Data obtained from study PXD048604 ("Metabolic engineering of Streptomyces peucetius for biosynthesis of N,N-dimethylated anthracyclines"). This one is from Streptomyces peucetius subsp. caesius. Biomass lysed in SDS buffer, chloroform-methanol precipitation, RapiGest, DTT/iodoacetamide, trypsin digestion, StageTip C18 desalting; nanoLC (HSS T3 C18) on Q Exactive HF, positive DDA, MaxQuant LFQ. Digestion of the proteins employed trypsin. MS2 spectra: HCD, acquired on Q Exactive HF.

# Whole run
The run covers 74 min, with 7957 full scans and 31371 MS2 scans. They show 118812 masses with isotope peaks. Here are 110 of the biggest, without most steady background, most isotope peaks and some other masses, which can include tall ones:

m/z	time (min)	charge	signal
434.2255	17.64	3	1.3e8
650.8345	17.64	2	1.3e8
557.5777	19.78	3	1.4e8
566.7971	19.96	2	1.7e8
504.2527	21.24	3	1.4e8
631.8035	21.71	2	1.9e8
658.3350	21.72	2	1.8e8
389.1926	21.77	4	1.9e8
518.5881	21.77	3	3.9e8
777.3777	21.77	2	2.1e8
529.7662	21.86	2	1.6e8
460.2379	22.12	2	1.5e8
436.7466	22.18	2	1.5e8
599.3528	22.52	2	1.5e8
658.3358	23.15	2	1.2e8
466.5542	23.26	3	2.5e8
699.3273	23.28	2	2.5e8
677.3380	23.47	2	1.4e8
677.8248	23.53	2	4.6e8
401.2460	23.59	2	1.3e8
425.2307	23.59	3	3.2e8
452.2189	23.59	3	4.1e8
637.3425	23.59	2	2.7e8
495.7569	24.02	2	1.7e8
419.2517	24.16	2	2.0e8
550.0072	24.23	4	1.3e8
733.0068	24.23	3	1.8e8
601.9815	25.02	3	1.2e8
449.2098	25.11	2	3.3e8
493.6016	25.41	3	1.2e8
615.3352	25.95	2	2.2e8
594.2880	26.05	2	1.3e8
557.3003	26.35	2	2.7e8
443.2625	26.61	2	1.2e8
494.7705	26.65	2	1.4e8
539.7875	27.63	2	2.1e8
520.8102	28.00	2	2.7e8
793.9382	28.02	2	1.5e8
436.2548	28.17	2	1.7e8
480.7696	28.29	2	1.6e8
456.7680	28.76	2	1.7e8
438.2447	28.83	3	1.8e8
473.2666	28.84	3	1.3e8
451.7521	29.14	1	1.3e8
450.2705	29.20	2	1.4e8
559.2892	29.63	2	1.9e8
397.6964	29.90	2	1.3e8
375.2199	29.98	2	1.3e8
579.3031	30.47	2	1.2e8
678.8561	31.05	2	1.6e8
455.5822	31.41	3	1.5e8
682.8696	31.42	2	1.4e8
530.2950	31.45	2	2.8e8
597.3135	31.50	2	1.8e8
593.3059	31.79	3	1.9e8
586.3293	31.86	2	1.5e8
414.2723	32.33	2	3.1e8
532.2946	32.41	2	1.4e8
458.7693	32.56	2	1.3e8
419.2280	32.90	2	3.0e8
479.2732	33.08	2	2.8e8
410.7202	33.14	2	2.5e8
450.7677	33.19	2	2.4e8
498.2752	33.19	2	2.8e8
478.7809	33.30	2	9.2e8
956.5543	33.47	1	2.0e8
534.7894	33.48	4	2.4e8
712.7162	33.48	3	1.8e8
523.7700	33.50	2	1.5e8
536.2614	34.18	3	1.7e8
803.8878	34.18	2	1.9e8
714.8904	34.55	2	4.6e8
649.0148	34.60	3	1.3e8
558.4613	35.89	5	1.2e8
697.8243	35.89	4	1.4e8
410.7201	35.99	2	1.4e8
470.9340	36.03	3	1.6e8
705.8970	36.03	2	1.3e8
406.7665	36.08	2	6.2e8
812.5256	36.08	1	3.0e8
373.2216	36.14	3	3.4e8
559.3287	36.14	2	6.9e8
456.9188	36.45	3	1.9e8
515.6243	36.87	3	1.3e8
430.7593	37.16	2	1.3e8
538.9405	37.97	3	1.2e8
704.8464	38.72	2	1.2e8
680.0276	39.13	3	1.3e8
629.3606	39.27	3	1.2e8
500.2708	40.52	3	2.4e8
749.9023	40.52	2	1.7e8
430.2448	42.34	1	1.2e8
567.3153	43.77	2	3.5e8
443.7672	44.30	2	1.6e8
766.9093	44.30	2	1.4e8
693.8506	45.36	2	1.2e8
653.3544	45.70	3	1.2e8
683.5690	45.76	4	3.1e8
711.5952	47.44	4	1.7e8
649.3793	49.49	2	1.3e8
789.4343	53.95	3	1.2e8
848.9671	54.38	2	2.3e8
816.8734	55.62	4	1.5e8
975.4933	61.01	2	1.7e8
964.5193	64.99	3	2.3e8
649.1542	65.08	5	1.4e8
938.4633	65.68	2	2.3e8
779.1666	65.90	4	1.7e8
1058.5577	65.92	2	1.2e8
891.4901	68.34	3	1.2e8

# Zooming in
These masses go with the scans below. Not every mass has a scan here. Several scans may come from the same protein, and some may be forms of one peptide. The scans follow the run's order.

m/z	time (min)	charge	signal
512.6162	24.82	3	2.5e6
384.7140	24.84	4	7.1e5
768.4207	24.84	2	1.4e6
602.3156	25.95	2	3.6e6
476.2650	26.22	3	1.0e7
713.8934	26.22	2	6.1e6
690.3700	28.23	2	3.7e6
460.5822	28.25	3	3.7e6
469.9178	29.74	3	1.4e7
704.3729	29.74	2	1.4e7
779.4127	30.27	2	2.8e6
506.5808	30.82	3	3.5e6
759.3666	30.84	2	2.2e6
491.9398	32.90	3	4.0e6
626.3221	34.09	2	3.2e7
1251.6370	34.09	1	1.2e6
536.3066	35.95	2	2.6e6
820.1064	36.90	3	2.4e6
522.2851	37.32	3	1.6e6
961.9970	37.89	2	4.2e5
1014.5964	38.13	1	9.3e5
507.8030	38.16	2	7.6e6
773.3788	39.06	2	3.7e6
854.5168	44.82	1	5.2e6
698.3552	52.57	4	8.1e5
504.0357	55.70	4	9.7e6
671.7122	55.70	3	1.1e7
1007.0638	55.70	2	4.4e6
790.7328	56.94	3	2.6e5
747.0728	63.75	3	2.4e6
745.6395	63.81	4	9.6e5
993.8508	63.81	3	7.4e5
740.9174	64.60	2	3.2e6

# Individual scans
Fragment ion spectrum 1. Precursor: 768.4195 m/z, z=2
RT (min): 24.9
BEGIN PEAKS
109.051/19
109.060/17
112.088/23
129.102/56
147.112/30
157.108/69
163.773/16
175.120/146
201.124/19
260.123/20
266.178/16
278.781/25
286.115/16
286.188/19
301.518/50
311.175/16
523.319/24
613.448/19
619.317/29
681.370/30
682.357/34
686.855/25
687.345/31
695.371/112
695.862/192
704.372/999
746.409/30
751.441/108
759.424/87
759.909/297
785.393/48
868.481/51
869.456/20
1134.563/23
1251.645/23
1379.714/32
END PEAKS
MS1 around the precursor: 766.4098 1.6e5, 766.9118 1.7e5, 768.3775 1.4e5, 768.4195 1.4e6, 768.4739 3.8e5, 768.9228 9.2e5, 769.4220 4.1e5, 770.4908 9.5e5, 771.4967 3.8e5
Sequence: RQGAGVSETFTVRK, probability 0.90
Protein: Large ribosomal subunit protein bL19 (rplS, A0ABY6ICF9)
Fragment ions: 112.088 imm. R-NH3, 129.102 y1-H2O, 147.112 y1, 286.188 y2-NH3, 681.370 y13-H2O++, 686.855 b13-NH3++, 695.371 b13++, 751.441 y6, 759.424 p-H2O++, 759.909 p-NH3++, 785.393 b8, 1134.563 b11, 1251.645 y12, 1379.714 y13

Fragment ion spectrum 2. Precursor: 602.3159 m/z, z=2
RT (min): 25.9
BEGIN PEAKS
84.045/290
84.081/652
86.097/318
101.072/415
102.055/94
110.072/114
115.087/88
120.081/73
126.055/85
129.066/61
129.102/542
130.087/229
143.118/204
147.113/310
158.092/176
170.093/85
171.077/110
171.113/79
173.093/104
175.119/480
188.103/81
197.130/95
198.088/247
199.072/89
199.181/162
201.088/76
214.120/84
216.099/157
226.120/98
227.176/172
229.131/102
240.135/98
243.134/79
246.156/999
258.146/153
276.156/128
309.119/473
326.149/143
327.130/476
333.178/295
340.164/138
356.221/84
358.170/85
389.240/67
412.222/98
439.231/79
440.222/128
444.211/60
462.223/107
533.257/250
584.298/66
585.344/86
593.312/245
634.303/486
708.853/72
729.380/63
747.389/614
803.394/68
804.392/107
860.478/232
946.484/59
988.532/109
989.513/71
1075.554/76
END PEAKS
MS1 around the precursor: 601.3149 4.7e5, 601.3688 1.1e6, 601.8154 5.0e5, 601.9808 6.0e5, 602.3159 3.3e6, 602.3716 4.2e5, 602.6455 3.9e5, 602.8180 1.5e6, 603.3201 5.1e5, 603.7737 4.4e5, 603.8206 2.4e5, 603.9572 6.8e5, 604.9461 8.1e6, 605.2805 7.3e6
Sequence: QSQILTAEGEK, probability 0.99
Protein: SPFH/Band 7/PHB domain protein (OGH68_07795, A0ABY6I319)
Fragment ions: 84.045 imm. E-H2O, 84.081 imm. K-NH3, 86.097 imm. L/I, 101.072 a1, 102.055 imm. E, 129.102 y1-H2O, 130.087 y1-NH3, 147.113 y1, 173.093 int(TA), 188.103 a2, 198.088 b2-H2O, 199.072 b2-NH3, 199.181 int(IL-CO), 201.088 int(AE), 216.099 b2, 227.176 int(IL), 258.146 y2-H2O, 276.156 y2, 326.149 b3-H2O, 327.130 b3-NH3, 333.178 y3, 439.231 b4-H2O, 444.211 y4-H2O, 462.223 y4, 533.257 y5, 593.312 p-H2O++, 634.303 y6, 729.380 y7-H2O, 747.389 y7, 860.478 y8, 988.532 y9, 1075.554 y10

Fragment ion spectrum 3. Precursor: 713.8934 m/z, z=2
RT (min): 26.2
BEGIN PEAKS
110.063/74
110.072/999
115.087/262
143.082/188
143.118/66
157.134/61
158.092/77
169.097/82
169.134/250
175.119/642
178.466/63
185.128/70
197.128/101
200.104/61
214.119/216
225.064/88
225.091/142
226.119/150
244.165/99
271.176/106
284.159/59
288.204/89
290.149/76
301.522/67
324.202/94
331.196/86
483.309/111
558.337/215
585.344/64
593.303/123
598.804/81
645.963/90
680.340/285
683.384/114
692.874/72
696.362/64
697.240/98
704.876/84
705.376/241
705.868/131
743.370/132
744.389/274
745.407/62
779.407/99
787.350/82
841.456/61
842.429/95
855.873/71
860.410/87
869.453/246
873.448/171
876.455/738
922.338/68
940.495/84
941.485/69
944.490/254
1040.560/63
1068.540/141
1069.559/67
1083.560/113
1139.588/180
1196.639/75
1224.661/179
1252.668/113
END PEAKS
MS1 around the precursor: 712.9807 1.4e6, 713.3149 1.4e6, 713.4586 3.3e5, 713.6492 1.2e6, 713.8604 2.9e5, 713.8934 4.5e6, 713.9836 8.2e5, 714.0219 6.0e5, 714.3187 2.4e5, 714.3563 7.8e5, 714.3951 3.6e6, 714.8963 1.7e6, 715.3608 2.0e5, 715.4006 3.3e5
Sequence: AAALRAEGEAQAIR, probability 0.99
Protein: SPFH/Band 7/PHB domain protein (OGH68_07795, A0ABY6I319)
Fragment ions: 115.087 a2, 143.082 b2, 157.134 int(AL-CO), 158.092 y1-NH3, 175.119 y1, 185.128 int(AL), 200.104 int(AQ), 214.119 b3, 271.176 y2-NH3, 288.204 y2, 483.309 b5, 558.337 y5, 683.384 b7, 705.376 p-NH3++, 841.456 a9, 869.453 b9, 873.448 y8, 940.495 b10, 944.490 y9, 1068.540 b11, 1083.560 y10-NH3, 1139.588 b12, 1196.639 y11-NH3, 1252.668 b13

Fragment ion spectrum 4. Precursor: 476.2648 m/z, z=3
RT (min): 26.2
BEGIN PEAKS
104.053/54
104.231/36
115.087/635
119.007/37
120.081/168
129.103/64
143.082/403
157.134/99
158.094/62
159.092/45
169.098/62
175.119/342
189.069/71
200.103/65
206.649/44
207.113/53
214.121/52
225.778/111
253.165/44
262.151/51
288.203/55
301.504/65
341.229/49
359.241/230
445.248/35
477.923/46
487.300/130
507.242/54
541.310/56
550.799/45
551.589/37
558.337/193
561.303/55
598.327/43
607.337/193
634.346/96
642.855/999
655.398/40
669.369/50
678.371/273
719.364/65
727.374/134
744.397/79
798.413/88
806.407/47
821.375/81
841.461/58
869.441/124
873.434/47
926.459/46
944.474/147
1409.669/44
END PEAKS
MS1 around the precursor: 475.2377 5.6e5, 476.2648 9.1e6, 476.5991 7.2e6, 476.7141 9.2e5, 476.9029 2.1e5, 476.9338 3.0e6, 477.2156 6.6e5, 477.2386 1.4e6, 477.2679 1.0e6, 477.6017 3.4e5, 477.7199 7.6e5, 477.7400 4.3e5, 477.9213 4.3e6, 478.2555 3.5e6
The same neutral mass as scan 3, at another charge and at about the same time. Recurring here: that scan's b2, b3, b9, y1, y2, y5, y8 and y9.
Sequence: AAALRAEGEAQAIR, probability 0.99
Protein: SPFH/Band 7/PHB domain protein (OGH68_07795, A0ABY6I319)
Fragment ions: 115.087 a2, 143.082 b2, 158.094 y1-NH3, 175.119 y1, 200.103 int(AQ), 214.121 b3, 288.203 y2, 341.229 y3-H2O, 359.241 y3, 487.300 y4, 541.310 y5-NH3, 550.799 y10++, 558.337 y5, 598.327 y11-H2O++, 607.337 y11++, 634.346 y12-NH3++, 642.855 y12++, 669.369 y6-H2O, 678.371 y13++, 727.374 y7-NH3, 744.397 y7, 869.441 b9, 873.434 y8, 926.459 y9-H2O, 944.474 y9

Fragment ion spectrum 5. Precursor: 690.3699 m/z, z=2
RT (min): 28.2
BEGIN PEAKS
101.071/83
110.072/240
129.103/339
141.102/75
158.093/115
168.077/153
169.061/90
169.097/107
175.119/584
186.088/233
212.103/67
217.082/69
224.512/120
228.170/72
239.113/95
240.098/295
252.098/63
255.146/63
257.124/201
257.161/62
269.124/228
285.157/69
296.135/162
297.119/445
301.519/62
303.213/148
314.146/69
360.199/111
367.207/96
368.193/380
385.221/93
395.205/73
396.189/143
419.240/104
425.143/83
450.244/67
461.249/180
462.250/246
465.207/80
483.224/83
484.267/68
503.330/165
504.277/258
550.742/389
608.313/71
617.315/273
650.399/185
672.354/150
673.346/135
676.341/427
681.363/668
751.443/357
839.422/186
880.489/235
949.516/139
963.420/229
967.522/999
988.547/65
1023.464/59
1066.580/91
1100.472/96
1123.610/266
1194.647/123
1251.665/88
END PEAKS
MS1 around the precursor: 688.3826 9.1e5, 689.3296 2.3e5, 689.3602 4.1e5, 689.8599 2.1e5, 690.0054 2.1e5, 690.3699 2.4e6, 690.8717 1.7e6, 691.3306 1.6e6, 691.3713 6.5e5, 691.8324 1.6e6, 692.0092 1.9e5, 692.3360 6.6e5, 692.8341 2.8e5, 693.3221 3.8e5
Against scan 1, the neutral mass is about 156.10 Da lighter. Recurring here: scan 1's y6 and y12. Moved by the same mass, divided by the ion's charge: that scan's b13++ to 617.315 (b12++ here).
Sequence: QGAGVSETFTVRK, probability 0.99
Protein: Large ribosomal subunit protein bL19 (rplS, A0ABY6ICF9)
Fragment ions: 101.071 a1, 129.103 y1-H2O, 158.093 a2, 168.077 b2-H2O, 169.061 b2-NH3, 186.088 b2, 217.082 int(SE), 239.113 b3-H2O, 240.098 b3-NH3, 257.124 b3, 285.157 int(GAGV), 296.135 b4-H2O, 297.119 b4-NH3, 303.213 y2, 314.146 b4, 395.205 b5-H2O, 396.189 b5-NH3, 483.224 b6-NH3, 484.267 y8++, 503.330 y4, 608.313 b12-H2O++, 617.315 b12++, 650.399 y5, 681.363 p-H2O++, 751.443 y6, 880.489 y7, 949.516 y8-H2O, 967.522 y8, 1066.580 y9, 1123.610 y10, 1194.647 y11, 1251.665 y12

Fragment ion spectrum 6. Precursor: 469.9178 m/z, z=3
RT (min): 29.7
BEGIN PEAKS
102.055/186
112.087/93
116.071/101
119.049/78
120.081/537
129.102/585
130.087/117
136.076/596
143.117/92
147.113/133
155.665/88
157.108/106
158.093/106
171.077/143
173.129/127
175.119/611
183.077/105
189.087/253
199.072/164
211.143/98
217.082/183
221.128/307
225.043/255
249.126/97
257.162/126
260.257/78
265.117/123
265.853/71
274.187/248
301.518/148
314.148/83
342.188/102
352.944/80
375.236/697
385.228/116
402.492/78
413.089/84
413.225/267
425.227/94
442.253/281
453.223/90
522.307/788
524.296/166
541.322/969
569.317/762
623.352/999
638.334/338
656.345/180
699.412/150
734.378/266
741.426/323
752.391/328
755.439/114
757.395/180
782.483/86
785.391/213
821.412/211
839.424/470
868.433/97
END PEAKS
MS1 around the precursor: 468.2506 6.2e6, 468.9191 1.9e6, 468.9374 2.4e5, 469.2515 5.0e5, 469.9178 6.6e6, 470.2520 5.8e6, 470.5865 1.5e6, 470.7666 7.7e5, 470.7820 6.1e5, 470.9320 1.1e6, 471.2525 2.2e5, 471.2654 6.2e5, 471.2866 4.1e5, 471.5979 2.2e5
Sequence: RQGAGVSETFTVR, probability 0.99
Protein: Large ribosomal subunit protein bL19 (rplS, A0ABY6ICF9)
Fragment ions: 102.055 imm. E, 112.087 imm. R-NH3, 120.081 imm. F, 157.108 y1-H2O, 158.093 y1-NH3, 175.119 y1, 189.087 int(SE-CO), 199.072 int(SE-H2O), 217.082 int(SE), 257.162 y2-NH3, 274.187 y2, 314.148 int(QGAG), 342.188 b3, 375.236 y3, 385.228 a4, 413.225 b4, 453.223 b5-NH3, 522.307 y4, 541.322 a6, 569.317 b6, 623.352 y5, 638.334 b7-H2O, 656.345 b7, 734.378 y6-H2O, 752.391 y6, 757.395 a8, 785.391 b8, 821.412 y7-H2O, 839.424 y7, 868.433 b9-H2O

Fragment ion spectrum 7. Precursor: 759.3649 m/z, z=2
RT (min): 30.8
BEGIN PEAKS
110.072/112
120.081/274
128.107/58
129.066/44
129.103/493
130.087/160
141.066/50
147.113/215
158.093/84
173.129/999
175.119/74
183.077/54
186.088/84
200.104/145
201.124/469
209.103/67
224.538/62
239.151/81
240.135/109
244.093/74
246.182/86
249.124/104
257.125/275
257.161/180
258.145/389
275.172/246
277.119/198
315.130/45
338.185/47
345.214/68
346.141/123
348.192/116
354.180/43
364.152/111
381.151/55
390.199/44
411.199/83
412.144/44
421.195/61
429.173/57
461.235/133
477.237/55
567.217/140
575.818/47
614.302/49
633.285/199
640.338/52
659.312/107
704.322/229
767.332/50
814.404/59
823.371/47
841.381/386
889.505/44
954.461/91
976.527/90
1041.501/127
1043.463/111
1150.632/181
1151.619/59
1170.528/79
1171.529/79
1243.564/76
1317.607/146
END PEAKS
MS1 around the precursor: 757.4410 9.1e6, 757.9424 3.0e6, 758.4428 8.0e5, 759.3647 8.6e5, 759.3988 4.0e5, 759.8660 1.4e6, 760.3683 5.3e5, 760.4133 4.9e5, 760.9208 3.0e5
Sequence: TVFESIHAGDADQK, probability 0.99
Protein: SPFH/Band 7/PHB domain protein (OGH68_07795, A0ABY6I319)
Fragment ions: 110.072 imm. H, 120.081 imm. F, 129.066 int(AG), 129.103 y1-H2O, 130.087 y1-NH3, 147.113 y1, 173.129 a2, 201.124 b2, 209.103 int(HA), 244.093 int(DQ), 249.124 int(FE-CO), 257.161 y2-H2O, 258.145 y2-NH3, 275.172 y2, 277.119 int(FE), 315.130 int(ADQ), 338.185 int(SIH), 346.141 int(FES-H2O), 348.192 b3, 364.152 int(FES), 381.151 int(HAGD), 390.199 y3, 421.195 y8++, 461.235 y4, 477.237 b4, 633.285 y6, 659.312 y12++, 704.322 y7, 814.404 b7, 823.371 y8-H2O, 841.381 y8, 954.461 y9, 1041.501 y10, 1170.528 y11, 1171.529 y11 13C, 1243.564 b12, 1317.607 y12

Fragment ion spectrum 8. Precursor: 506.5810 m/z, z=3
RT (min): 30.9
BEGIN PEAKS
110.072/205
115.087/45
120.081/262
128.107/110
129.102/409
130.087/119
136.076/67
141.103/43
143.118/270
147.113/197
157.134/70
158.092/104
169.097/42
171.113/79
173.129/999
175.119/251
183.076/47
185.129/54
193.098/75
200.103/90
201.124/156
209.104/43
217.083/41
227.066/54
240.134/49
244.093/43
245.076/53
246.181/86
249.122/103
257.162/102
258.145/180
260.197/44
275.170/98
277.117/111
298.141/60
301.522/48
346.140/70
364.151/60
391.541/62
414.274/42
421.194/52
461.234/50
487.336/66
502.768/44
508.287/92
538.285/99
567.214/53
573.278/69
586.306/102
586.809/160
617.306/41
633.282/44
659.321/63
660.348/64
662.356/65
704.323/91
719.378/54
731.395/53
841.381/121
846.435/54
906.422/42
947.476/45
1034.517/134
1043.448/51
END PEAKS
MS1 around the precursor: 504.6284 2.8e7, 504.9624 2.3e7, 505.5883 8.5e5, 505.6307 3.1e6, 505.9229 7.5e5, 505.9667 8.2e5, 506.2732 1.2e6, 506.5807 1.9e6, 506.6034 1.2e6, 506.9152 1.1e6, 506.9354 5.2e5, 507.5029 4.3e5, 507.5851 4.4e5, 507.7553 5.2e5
The same neutral mass as scan 7, at another charge and at about the same time. Recurring here: that scan's b2, y1, y2, y4, y6, y7, y8 and y8++.
Sequence: TVFESIHAGDADQK, probability 0.99
Protein: SPFH/Band 7/PHB domain protein (OGH68_07795, A0ABY6I319)
Fragment ions: 110.072 imm. H, 120.081 imm. F, 129.102 y1-H2O, 130.087 y1-NH3, 147.113 y1, 173.129 a2, 201.124 b2, 244.093 int(AGD), 257.162 y2-H2O, 258.145 y2-NH3, 275.170 y2, 346.140 int(FES-H2O), 364.151 int(FES), 421.194 y8++, 461.234 y4, 633.282 y6, 704.323 y7, 841.381 y8

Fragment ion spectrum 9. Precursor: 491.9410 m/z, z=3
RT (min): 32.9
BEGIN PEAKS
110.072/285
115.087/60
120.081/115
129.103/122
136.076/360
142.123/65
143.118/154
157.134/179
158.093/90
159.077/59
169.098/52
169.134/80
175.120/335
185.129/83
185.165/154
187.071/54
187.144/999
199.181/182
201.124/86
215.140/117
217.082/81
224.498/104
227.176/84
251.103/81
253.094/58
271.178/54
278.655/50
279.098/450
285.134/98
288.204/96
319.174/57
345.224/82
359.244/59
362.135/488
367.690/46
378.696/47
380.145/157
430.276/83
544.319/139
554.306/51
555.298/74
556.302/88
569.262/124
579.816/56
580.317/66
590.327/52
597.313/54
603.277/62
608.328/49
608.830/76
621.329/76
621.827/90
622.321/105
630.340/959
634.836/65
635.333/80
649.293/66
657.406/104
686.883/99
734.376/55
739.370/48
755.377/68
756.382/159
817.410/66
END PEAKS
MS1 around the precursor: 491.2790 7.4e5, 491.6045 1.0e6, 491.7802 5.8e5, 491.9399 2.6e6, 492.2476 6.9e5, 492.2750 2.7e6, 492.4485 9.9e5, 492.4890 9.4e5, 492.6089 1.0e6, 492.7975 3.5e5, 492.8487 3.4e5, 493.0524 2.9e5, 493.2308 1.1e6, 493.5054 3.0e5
Sequence: TLTSREEINAALR, probability 0.99
Protein: SPFH/Band 7/PHB domain protein (OGH68_07795, A0ABY6I319)
Fragment ions: 158.093 y1-NH3, 175.120 y1, 187.144 a2, 215.140 b2, 271.178 y2-NH3, 288.204 y2, 359.244 y3, 430.276 y4, 544.319 y5, 579.816 y10++, 580.317 y10++ 13C, 621.329 y11-H2O++, 621.827 y11-NH3++, 630.340 y11++, 657.406 y6, 686.883 y12++, 817.410 b7

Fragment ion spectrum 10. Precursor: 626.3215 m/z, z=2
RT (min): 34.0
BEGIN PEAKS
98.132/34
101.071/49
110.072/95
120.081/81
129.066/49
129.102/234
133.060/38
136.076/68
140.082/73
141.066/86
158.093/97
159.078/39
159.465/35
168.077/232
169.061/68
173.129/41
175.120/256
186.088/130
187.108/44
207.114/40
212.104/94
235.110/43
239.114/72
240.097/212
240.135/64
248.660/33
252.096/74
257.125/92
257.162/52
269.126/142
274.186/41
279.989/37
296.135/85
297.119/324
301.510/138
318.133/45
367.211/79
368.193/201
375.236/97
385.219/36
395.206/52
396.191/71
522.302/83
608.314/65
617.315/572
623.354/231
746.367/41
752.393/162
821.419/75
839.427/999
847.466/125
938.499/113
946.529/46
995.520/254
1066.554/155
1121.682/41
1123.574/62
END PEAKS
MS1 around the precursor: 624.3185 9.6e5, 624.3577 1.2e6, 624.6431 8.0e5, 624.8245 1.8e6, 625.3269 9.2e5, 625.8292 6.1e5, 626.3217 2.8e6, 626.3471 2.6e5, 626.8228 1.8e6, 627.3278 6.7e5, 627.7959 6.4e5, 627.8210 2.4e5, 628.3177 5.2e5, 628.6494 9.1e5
Against scan 5, the neutral mass is about 128.10 Da lighter. Shared peaks include that scan's b2 and b3. Moved by the same mass: scan 5's y2 to 175.120 (y1 here), y4 to 375.236 (y3 here), y5 to 522.302 (y4 here), y6 to 623.354 (y5 here), y7 to 752.393 (y6 here).
Sequence: QGAGVSETFTVR, probability 0.99
Protein: Large ribosomal subunit protein bL19 (rplS, A0ABY6ICF9)
Fragment ions: 101.071 a1, 120.081 imm. F, 129.066 int(GA), 158.093 a2, 168.077 b2-H2O, 169.061 b2-NH3, 175.120 y1, 186.088 b2, 187.108 int(VS), 239.114 b3-H2O, 240.097 b3-NH3, 257.125 b3, 257.162 y2-NH3, 274.186 y2, 296.135 b4-H2O, 297.119 b4-NH3, 318.133 int(SET), 368.193 y6-NH3++, 375.236 y3, 395.206 b5-H2O, 396.191 b5-NH3, 522.302 y4, 617.315 p-H2O++, 623.354 y5, 752.393 y6, 821.419 y7-H2O, 839.427 y7, 938.499 y8, 995.520 y9, 1066.554 y10, 1123.574 y11

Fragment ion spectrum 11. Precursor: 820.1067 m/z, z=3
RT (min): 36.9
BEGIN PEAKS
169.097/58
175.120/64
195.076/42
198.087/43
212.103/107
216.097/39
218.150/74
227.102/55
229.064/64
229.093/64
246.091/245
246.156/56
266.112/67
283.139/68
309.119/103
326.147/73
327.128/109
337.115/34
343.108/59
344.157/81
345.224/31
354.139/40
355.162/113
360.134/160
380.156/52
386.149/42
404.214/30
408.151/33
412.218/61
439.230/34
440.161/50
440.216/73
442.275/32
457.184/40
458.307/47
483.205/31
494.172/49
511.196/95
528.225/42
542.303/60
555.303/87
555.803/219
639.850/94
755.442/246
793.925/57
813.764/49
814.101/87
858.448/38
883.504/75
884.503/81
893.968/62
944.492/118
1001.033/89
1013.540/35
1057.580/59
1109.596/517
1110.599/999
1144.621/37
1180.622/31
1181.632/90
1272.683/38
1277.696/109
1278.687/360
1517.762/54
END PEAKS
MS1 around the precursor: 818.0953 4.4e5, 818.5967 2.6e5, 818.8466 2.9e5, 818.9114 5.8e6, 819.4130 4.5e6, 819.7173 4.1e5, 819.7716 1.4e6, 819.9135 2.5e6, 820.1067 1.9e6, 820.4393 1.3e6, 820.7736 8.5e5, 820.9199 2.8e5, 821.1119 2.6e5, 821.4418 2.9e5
Sequence: QSQILTAEGEKQSAILRAEGEAK via the M+1 peak, probability 0.99
Protein: SPFH/Band 7/PHB domain protein (OGH68_07795, A0ABY6I319)
Fragment ions: 198.087 b2-H2O, 216.097 b2, 218.150 y2, 326.147 b3-H2O, 327.128 b3-NH3, 344.157 b3, 404.214 y4, 439.230 b4-H2O, 440.216 b4-NH3, 793.925 y15++, 813.764 p-H2O+++, 814.101 p-NH3+++, 858.448 y16++, 893.968 y17++, 944.492 y18++, 1001.033 y19++, 1144.621 y11, 1272.683 y12

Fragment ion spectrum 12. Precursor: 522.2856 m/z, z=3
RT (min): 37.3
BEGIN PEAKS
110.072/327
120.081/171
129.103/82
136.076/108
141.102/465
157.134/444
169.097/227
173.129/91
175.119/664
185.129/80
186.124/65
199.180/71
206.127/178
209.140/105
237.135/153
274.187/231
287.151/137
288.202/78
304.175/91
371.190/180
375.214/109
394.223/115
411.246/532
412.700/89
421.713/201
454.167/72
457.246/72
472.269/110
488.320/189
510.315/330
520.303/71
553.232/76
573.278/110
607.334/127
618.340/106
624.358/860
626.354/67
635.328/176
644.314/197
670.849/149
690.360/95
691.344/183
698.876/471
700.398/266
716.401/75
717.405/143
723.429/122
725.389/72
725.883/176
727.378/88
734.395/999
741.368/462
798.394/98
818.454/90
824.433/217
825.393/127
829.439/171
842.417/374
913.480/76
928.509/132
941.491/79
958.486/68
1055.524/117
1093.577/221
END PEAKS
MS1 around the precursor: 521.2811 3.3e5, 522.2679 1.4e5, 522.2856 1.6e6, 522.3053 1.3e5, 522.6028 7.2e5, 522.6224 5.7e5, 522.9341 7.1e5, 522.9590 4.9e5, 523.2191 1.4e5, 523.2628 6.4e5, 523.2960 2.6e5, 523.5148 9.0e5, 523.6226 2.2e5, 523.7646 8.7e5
Sequence: PAFRPGDTVNVHVR, probability 0.99
Protein: Large ribosomal subunit protein bL19 (rplS, A0ABY6ICF9)
Fragment ions: 110.072 imm. H, 120.081 imm. F, 141.102 a2, 169.097 b2, 175.119 y1, 206.127 y3++, 209.140 int(VH-CO), 237.135 int(VH), 274.187 y2, 304.175 int(FR), 371.190 b7++, 375.214 int(AFR), 394.223 y3-NH3, 411.246 y3, 421.713 b8++, 472.269 b4, 510.315 y4, 607.334 y5-NH3, 624.358 y5, 690.360 y12-NH3++, 698.876 y12++, 723.429 y6, 725.389 y13-H2O++, 725.883 y13-NH3++, 734.395 y13++, 741.368 b7, 825.393 b8-NH3, 842.417 b8, 941.491 b9, 1055.524 b10, 1093.577 y10

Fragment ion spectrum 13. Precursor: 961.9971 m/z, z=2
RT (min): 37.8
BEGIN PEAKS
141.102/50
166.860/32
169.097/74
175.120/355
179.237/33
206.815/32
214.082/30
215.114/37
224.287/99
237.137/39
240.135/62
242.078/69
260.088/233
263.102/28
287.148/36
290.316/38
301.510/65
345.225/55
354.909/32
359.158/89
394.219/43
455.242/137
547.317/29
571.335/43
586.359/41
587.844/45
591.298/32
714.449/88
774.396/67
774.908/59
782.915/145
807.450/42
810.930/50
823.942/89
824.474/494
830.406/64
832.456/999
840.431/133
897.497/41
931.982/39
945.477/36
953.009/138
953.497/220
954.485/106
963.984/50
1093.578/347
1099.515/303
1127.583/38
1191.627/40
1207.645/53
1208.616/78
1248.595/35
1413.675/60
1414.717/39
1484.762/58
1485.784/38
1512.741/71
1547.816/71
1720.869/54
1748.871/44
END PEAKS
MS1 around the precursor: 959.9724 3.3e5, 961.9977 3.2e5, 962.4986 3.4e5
Sequence: (+57.02)-SDVPAFRPGDTVNVHVR, probability 0.35
Protein: Large ribosomal subunit protein bL19 (rplS, A0ABY6ICF9), if the peptide is right
Fragment ions: 141.102 int(PA-CO), 169.097 int(PA), 175.120 y1, 237.137 int(VH), 242.078 b2-H2O, 260.088 b2, 359.158 b3, 394.219 y3-NH3, 782.915 y14++, 807.450 y7-NH3, 823.942 y15-NH3++, 824.474 y7, 832.456 y15++, 1093.578 y10, 1099.515 b10, 1413.675 b13, 1512.741 b14, 1547.816 y14-NH3, 1720.869 a16, 1748.871 b16

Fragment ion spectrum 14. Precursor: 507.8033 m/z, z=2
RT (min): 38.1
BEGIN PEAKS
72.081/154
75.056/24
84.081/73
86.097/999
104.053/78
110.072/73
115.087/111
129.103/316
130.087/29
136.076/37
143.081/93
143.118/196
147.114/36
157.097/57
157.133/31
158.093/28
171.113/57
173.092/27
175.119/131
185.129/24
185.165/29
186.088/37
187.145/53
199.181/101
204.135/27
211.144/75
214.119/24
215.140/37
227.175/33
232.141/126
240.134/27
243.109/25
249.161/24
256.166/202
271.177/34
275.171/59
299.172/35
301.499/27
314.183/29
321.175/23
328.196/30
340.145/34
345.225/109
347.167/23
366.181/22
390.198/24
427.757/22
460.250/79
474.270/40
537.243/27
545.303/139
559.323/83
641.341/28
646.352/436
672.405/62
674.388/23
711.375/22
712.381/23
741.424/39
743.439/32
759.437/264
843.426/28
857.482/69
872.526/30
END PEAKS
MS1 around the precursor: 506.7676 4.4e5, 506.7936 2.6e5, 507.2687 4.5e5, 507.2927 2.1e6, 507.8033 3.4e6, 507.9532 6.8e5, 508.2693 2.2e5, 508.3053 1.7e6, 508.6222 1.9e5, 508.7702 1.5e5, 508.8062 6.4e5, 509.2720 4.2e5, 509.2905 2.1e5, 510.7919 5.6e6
Sequence: AAILTAEGIR, probability 0.99
Protein: SPFH/Band 7/PHB domain protein (OGH68_07795, A0ABY6I319)
Fragment ions: 86.097 imm. L/I, 115.087 a2, 143.081 b2, 143.118 int(GI-CO), 157.133 int(AI-CO), 158.093 y1-NH3, 171.113 int(GI), 173.092 int(TA), 175.119 y1, 185.129 int(AI), 187.145 int(LT-CO), 199.181 int(IL-CO), 215.140 int(LT), 227.175 int(IL), 256.166 b3, 271.177 y2-NH3, 328.196 y3-NH3, 345.225 y3, 427.757 y8-H2O++, 474.270 y4, 545.303 y5, 646.352 y6, 741.424 y7-H2O, 759.437 y7, 872.526 y8

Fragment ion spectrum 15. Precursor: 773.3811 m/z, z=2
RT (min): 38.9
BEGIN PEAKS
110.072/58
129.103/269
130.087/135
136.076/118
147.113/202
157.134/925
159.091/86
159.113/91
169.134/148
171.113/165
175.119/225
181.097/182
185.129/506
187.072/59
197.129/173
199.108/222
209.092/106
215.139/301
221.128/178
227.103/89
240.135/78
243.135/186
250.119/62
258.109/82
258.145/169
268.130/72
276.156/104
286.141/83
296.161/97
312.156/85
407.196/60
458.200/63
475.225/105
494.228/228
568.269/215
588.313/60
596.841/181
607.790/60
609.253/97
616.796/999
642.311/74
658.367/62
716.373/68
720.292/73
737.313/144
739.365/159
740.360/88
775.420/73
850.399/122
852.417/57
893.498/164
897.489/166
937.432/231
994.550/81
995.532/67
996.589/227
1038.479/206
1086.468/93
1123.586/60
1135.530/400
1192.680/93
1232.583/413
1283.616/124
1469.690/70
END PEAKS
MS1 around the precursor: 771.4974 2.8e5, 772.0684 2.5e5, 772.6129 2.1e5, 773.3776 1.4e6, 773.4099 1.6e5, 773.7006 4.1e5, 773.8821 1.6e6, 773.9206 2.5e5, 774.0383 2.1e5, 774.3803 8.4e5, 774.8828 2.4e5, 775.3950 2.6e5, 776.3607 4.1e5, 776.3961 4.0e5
Sequence: AIEPPTSIQDSMEK, probability 0.99
Protein: SPFH/Band 7/PHB domain protein (OGH68_07795, A0ABY6I319)
Fragment ions: 129.103 y1-H2O, 130.087 y1-NH3, 147.113 y1, 157.134 a2, 171.113 int(PT-CO), 181.097 int(PT-H2O), 185.129 b2, 199.108 int(PT), 209.092 int(EP-H2O), 215.139 int(IE-CO), 227.103 int(EP), 243.135 int(IE), 258.145 y2-H2O, 268.130 int(PTS-H2O), 276.156 y2, 286.141 int(PTS), 296.161 b3-H2O, 407.196 y3, 494.228 y4, 568.269 y10++, 607.790 y11-H2O++, 609.253 y5, 616.796 y11++, 642.311 int(PTSIQD), 720.292 y6-NH3, 737.313 y6, 850.399 y7, 937.432 y8, 1038.479 y9, 1135.530 y10, 1232.583 y11

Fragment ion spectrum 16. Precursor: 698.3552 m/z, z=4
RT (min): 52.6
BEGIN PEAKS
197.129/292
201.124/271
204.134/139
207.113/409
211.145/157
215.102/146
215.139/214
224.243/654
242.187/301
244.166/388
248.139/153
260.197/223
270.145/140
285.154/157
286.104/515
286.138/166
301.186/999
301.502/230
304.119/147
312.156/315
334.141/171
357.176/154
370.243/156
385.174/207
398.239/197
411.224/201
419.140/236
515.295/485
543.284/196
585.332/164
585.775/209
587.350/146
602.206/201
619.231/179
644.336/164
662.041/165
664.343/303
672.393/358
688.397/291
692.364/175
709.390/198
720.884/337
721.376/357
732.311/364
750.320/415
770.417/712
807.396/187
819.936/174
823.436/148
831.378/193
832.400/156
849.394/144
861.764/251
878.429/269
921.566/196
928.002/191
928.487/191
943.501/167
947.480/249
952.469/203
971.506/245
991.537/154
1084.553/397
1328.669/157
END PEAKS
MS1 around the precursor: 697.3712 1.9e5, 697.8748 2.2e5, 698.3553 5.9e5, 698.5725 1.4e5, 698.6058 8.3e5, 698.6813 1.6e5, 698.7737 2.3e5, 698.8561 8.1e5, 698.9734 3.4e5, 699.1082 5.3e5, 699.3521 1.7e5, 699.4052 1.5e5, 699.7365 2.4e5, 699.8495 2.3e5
Sequence: QFC(+57.02)GGSLVSDTVVLTAAHC(+57.02)VTGTK(+57.02)PK, probability 0.30; alternatively QFC(+57.02)GGSLVSDTVVLTAAHC(+57.02)VTGTKPK(+57.02), probability 0.05
Fragment ions for the leading candidate: 244.166 y2, 248.139 a2, 419.140 b3-NH3, 587.350 y5, 619.231 b6-H2O, 664.343 y12++, 688.397 y6, 720.884 y13++, 732.311 b7-H2O, 750.320 b7, 770.417 y14++, 831.378 b8-H2O, 849.394 b8, 971.506 y18++, 1084.553 y9

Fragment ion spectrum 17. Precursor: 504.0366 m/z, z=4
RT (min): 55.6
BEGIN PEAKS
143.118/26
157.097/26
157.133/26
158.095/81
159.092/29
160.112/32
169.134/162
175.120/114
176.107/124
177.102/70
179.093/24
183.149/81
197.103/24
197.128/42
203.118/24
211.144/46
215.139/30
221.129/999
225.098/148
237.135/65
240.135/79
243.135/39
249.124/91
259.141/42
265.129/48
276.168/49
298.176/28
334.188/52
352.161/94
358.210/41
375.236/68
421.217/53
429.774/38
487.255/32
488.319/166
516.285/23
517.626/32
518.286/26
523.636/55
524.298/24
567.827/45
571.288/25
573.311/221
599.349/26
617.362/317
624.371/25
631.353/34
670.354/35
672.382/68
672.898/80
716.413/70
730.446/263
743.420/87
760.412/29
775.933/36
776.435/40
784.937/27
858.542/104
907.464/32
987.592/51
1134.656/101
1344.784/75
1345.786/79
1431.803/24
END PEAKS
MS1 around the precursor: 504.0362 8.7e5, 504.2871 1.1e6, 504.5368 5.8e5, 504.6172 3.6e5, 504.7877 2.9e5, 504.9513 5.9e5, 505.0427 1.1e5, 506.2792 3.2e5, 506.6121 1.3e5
Sequence: TFPVHSPIFEKIELVTR, probability 0.99
Protein: Large ribosomal subunit protein bL19 (rplS, A0ABY6ICF9)
Fragment ions: 158.095 y1-NH3, 169.134 int(PV-CO), 175.120 y1, 183.149 int(PI-CO), 197.103 int(HS-CO), 197.128 int(PV), 211.144 int(PI), 215.139 int(IE-CO), 221.129 a2, 225.098 int(HS), 237.135 int(VH), 243.135 int(IE), 249.124 b2, 259.141 y2-NH3, 276.168 y2, 298.176 int(SPI), 334.188 int(PVH), 358.210 y3-NH3, 375.236 y3, 421.217 int(PVHS), 429.774 y7++, 487.255 int(PIFE), 488.319 y4, 523.636 y13+++, 567.827 y9++, 599.349 y5-H2O, 617.362 y5, 624.371 y10++, 631.353 int(PVHSPI), 672.898 y11++, 716.413 y12++, 730.446 y6, 775.933 y13-H2O++, 776.435 y13-NH3++, 784.937 y13++, 858.542 y7, 987.592 y8, 1134.656 y9, 1344.784 y11, 1345.786 y11 13C, 1431.803 y12

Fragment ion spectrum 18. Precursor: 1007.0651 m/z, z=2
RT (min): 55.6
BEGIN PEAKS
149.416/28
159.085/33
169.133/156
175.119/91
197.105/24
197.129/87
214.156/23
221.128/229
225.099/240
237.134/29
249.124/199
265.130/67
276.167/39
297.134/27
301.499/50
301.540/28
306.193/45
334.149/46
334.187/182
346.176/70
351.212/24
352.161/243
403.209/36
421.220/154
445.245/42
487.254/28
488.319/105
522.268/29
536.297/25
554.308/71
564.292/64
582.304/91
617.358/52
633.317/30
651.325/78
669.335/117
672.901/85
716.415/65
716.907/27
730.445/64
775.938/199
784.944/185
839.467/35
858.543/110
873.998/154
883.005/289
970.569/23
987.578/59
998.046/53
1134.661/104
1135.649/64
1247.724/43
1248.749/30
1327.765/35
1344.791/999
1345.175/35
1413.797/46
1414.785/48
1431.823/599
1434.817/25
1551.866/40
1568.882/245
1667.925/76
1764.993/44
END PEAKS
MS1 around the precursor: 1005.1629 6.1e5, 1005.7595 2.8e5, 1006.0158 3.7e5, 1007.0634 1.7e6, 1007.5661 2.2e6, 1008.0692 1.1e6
Same neutral mass as scan 17, in a different charge state and at about the same time. Recurring here: that scan's y7, y8, y9, y11, y11++, y12, y12++ and y13++.
Sequence: TFPVHSPIFEKIELVTR, probability 0.99
Protein: Large ribosomal subunit protein bL19 (rplS, A0ABY6ICF9)
Fragment ions: 169.133 int(PV-CO), 175.119 y1, 197.105 int(HS-CO), 197.129 int(PV), 221.128 a2, 225.099 int(HS), 237.134 int(VH), 249.124 b2, 276.167 y2, 334.187 int(PVH), 346.176 b3, 421.220 int(PVHS), 445.245 b4, 487.254 int(PIFE), 488.319 y4, 554.308 a5, 564.292 b5-H2O, 582.304 b5, 617.358 y5, 651.325 b6-H2O, 669.335 b6, 672.901 y11++, 716.415 y12++, 730.445 y6, 775.938 y13-H2O++, 784.944 y13++, 858.543 y7, 873.998 y15-H2O++, 883.005 y15++, 987.578 y8, 1134.661 y9, 1247.724 y10, 1327.765 y11-NH3, 1344.791 y11, 1414.785 y12-NH3, 1431.823 y12, 1551.866 y13-NH3, 1568.882 y13, 1764.993 y15

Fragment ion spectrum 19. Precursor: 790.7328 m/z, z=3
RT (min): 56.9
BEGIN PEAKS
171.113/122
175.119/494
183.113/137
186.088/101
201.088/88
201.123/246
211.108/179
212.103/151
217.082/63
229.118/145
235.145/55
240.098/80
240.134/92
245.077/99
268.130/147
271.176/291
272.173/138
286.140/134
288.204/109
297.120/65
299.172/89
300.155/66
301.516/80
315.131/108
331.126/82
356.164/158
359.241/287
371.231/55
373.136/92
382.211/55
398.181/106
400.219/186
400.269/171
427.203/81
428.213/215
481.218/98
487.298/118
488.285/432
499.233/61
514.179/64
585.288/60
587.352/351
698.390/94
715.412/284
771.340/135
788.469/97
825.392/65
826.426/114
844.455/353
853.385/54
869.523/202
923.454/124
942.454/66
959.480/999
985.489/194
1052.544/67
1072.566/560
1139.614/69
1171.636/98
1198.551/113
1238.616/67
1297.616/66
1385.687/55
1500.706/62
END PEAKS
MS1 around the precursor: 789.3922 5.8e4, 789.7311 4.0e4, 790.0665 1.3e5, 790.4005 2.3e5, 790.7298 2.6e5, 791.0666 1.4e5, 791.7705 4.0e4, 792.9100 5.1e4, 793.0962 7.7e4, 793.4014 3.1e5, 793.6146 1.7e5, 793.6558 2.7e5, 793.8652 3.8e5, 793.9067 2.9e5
Sequence: EVGLPTSLADFADKGTYDAQ(+0.98)LR via the M+2 peak, probability 0.80
Fragment ions: 175.119 y1, 201.123 a2, 211.108 b2-H2O, 229.118 b2, 268.130 b3-H2O, 271.176 y2-NH3, 286.140 b3, 288.204 y2, 300.155 int(LAD), 400.219 y3-NH3, 488.285 y4, 585.288 y5-H2O, 985.489 y18++, 1052.544 y9, 1238.616 y11, 1385.687 y12, 1500.706 y13

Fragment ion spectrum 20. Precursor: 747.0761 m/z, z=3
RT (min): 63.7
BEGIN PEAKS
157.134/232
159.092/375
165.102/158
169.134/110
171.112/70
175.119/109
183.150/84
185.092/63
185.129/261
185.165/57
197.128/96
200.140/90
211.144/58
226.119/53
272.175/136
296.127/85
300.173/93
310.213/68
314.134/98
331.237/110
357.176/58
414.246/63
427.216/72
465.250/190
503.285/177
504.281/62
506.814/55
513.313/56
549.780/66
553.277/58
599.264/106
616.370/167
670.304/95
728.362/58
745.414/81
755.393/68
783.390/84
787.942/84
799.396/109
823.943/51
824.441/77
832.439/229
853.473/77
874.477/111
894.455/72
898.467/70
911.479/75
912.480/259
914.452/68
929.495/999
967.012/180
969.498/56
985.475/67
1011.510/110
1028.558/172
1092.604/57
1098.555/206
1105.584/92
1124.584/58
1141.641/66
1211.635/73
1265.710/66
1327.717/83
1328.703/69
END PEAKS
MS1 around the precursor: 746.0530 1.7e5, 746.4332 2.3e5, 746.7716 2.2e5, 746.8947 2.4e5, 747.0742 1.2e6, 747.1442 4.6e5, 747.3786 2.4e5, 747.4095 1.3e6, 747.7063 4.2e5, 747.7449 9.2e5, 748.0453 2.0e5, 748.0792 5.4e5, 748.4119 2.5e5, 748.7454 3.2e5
Sequence: IAEGDANKLWIVPSEIGDALK, probability 0.99
Protein: SPFH/Band 7/PHB domain protein (OGH68_07795, A0ABY6I319)
Fragment ions: 157.134 a2, 159.092 imm. W, 169.134 int(VP-CO), 171.112 int(IG), 185.092 int(PS), 185.129 b2, 197.128 int(VP), 296.127 int(PSE-H2O), 300.173 y6-NH3++, 310.213 int(IVP), 314.134 int(PSE), 331.237 y3, 357.176 int(IGDA), 427.216 int(PSEI), 465.250 y9++, 503.285 y5, 549.780 b10++, 599.264 int(PSEIGD), 616.370 y6, 745.414 y7, 799.396 b8, 832.439 y8, 894.455 b9-H2O, 911.479 y9-H2O, 912.480 b9, 929.495 y9, 1028.558 y10, 1098.555 b10, 1141.641 y11, 1211.635 b11, 1327.717 y12

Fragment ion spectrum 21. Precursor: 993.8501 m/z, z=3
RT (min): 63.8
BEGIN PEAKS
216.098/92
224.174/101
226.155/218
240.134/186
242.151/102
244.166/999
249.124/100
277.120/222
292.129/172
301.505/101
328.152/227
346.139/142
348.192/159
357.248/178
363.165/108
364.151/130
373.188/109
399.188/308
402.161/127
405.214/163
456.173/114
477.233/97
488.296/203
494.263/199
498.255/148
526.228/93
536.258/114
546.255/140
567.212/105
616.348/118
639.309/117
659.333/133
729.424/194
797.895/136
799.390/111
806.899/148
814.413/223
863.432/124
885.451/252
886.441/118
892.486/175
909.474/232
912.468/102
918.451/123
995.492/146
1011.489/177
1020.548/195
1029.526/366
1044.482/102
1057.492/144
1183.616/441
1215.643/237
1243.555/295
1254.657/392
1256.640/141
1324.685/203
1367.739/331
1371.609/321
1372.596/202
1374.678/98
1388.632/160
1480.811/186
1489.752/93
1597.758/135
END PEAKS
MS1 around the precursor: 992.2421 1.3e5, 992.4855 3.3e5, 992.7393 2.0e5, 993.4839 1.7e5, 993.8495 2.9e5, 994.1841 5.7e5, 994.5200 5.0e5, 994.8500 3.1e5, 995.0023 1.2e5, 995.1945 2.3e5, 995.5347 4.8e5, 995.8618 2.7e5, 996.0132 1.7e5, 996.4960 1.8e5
Against scan 7, the neutral mass is about 1461.81 Da heavier. The peaks in common include that scan's b3, b4, b7 and b12.
Sequence: TVFESIHAGDADQKLLAYQYLQMLPK, probability 0.99
Protein: SPFH/Band 7/PHB domain protein (OGH68_07795, A0ABY6I319)
Fragment ions: 226.155 y2-H2O, 242.151 int(LQ), 244.166 y2, 249.124 int(FE-CO), 277.120 int(FE), 292.129 int(YQ), 346.139 int(FES-H2O), 348.192 b3, 357.248 y3, 363.165 int(AYQ), 364.151 int(FES), 373.188 int(LQM), 405.214 int(QYL), 477.233 b4, 488.296 y4, 526.228 int(AYQY), 546.255 b5-H2O, 616.348 y5, 659.333 b6-H2O, 729.424 y6, 797.895 b15-H2O++, 806.899 b15++, 814.413 b7, 863.432 b16++, 885.451 b8, 892.486 y7, 1020.548 y8, 1057.492 b10, 1183.616 y9, 1243.555 b12, 1254.657 y10, 1367.739 y11, 1371.609 b13, 1480.811 y12

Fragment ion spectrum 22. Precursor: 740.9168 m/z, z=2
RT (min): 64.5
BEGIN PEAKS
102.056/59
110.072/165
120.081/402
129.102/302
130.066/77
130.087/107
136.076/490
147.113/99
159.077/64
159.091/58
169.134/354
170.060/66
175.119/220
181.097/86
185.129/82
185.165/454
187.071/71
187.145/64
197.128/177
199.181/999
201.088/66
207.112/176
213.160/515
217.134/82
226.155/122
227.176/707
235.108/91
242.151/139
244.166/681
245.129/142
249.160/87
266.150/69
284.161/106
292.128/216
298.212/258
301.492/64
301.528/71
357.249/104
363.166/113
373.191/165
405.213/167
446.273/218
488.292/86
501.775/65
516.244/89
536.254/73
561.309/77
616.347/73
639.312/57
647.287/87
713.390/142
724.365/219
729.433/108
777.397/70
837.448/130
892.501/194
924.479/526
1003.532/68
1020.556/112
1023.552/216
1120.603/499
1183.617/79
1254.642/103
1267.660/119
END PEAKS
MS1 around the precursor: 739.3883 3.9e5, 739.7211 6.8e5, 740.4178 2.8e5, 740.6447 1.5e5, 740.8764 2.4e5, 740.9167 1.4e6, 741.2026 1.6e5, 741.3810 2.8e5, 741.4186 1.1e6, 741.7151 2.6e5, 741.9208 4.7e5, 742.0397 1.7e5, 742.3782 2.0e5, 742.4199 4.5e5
Relative to scan 21, this peptide measures about 1498.71 Da lighter. Shared peaks include that scan's y3, y4, y5, y6, y7, y8, y9 and y10.
Sequence: LLAYQYLQMLPK, probability 0.99
Protein: SPFH/Band 7/PHB domain protein (OGH68_07795, A0ABY6I319)
Fragment ions: 129.102 y1-H2O, 130.087 y1-NH3, 136.076 imm. Y, 147.113 y1, 199.181 a2, 226.155 y2-H2O, 227.176 b2, 244.166 y2, 298.212 b3, 357.249 y3, 363.166 int(AYQ), 373.191 int(LQM), 405.213 int(QYL), 488.292 y4, 536.254 int(YLQM), 616.347 y5, 729.433 y6, 892.501 y7, 1003.532 y8-NH3, 1020.556 y8, 1183.617 y9, 1254.642 y10

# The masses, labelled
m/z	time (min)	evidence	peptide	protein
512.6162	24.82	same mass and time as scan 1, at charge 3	RQGAGVSETFTVRK	rplS
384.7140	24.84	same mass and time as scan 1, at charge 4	RQGAGVSETFTVRK	rplS
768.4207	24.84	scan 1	RQGAGVSETFTVRK	rplS
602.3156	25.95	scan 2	QSQILTAEGEK	SPFH/Band 7/PHB domain protein (A0ABY6I319)
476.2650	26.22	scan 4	AAALRAEGEAQAIR	SPFH/Band 7/PHB domain protein (A0ABY6I319)
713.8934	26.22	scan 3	AAALRAEGEAQAIR	SPFH/Band 7/PHB domain protein (A0ABY6I319)
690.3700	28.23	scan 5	QGAGVSETFTVRK	rplS
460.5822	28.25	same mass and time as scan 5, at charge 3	QGAGVSETFTVRK	rplS
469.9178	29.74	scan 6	RQGAGVSETFTVR	rplS
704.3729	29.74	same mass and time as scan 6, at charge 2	RQGAGVSETFTVR	rplS
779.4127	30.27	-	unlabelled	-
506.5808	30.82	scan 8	TVFESIHAGDADQK	SPFH/Band 7/PHB domain protein (A0ABY6I319)
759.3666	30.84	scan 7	TVFESIHAGDADQK	SPFH/Band 7/PHB domain protein (A0ABY6I319)
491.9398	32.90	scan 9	TLTSREEINAALR	SPFH/Band 7/PHB domain protein (A0ABY6I319)
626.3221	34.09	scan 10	QGAGVSETFTVR	rplS
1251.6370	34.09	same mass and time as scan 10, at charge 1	QGAGVSETFTVR	rplS
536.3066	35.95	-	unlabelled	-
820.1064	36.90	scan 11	QSQILTAEGEKQSAILRAEGEAK via the M+1 peak	SPFH/Band 7/PHB domain protein (A0ABY6I319)
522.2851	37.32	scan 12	PAFRPGDTVNVHVR	rplS
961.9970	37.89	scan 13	(+57.02)-SDVPAFRPGDTVNVHVR (only a guess)	rplS, if the peptide is right
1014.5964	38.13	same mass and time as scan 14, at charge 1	AAILTAEGIR	SPFH/Band 7/PHB domain protein (A0ABY6I319)
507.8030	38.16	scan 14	AAILTAEGIR	SPFH/Band 7/PHB domain protein (A0ABY6I319)
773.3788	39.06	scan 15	AIEPPTSIQDSMEK	SPFH/Band 7/PHB domain protein (A0ABY6I319)
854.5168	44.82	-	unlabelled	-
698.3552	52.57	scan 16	QFC(+57.02)GGSLVSDTVVLTAAHC(+57.02)VTGTK(+57.02)PK (only a guess)	-
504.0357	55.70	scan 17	TFPVHSPIFEKIELVTR	rplS
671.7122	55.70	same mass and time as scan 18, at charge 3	TFPVHSPIFEKIELVTR	rplS
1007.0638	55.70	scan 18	TFPVHSPIFEKIELVTR	rplS
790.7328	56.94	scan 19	EVGLPTSLADFADKGTYDAQ(+0.98)LR via the M+2 peak (uncertain)	-
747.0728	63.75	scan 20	IAEGDANKLWIVPSEIGDALK	SPFH/Band 7/PHB domain protein (A0ABY6I319)
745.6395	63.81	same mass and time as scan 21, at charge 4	TVFESIHAGDADQKLLAYQYLQMLPK	SPFH/Band 7/PHB domain protein (A0ABY6I319)
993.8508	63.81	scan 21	TVFESIHAGDADQKLLAYQYLQMLPK	SPFH/Band 7/PHB domain protein (A0ABY6I319)
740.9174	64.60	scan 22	LLAYQYLQMLPK	SPFH/Band 7/PHB domain protein (A0ABY6I319)

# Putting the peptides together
- Scans 1, 5, 6, 10, 12, 17 and 18: 6 peptides of Large ribosomal subunit protein bL19 (rplS, A0ABY6ICF9). These scans cover residues 18-31, 50-63 and 73-89 of its 116 residues. Scan 13 may belong here too.
- Scans 2, 3, 4, 7, 8, 9, 11, 14, 15, 20, 21 and 22: 10 peptides of SPFH/Band 7/PHB domain protein (OGH68_07795, A0ABY6I319). These scans cover residues 131-143, 164-177 and 187-280 of its 322 residues.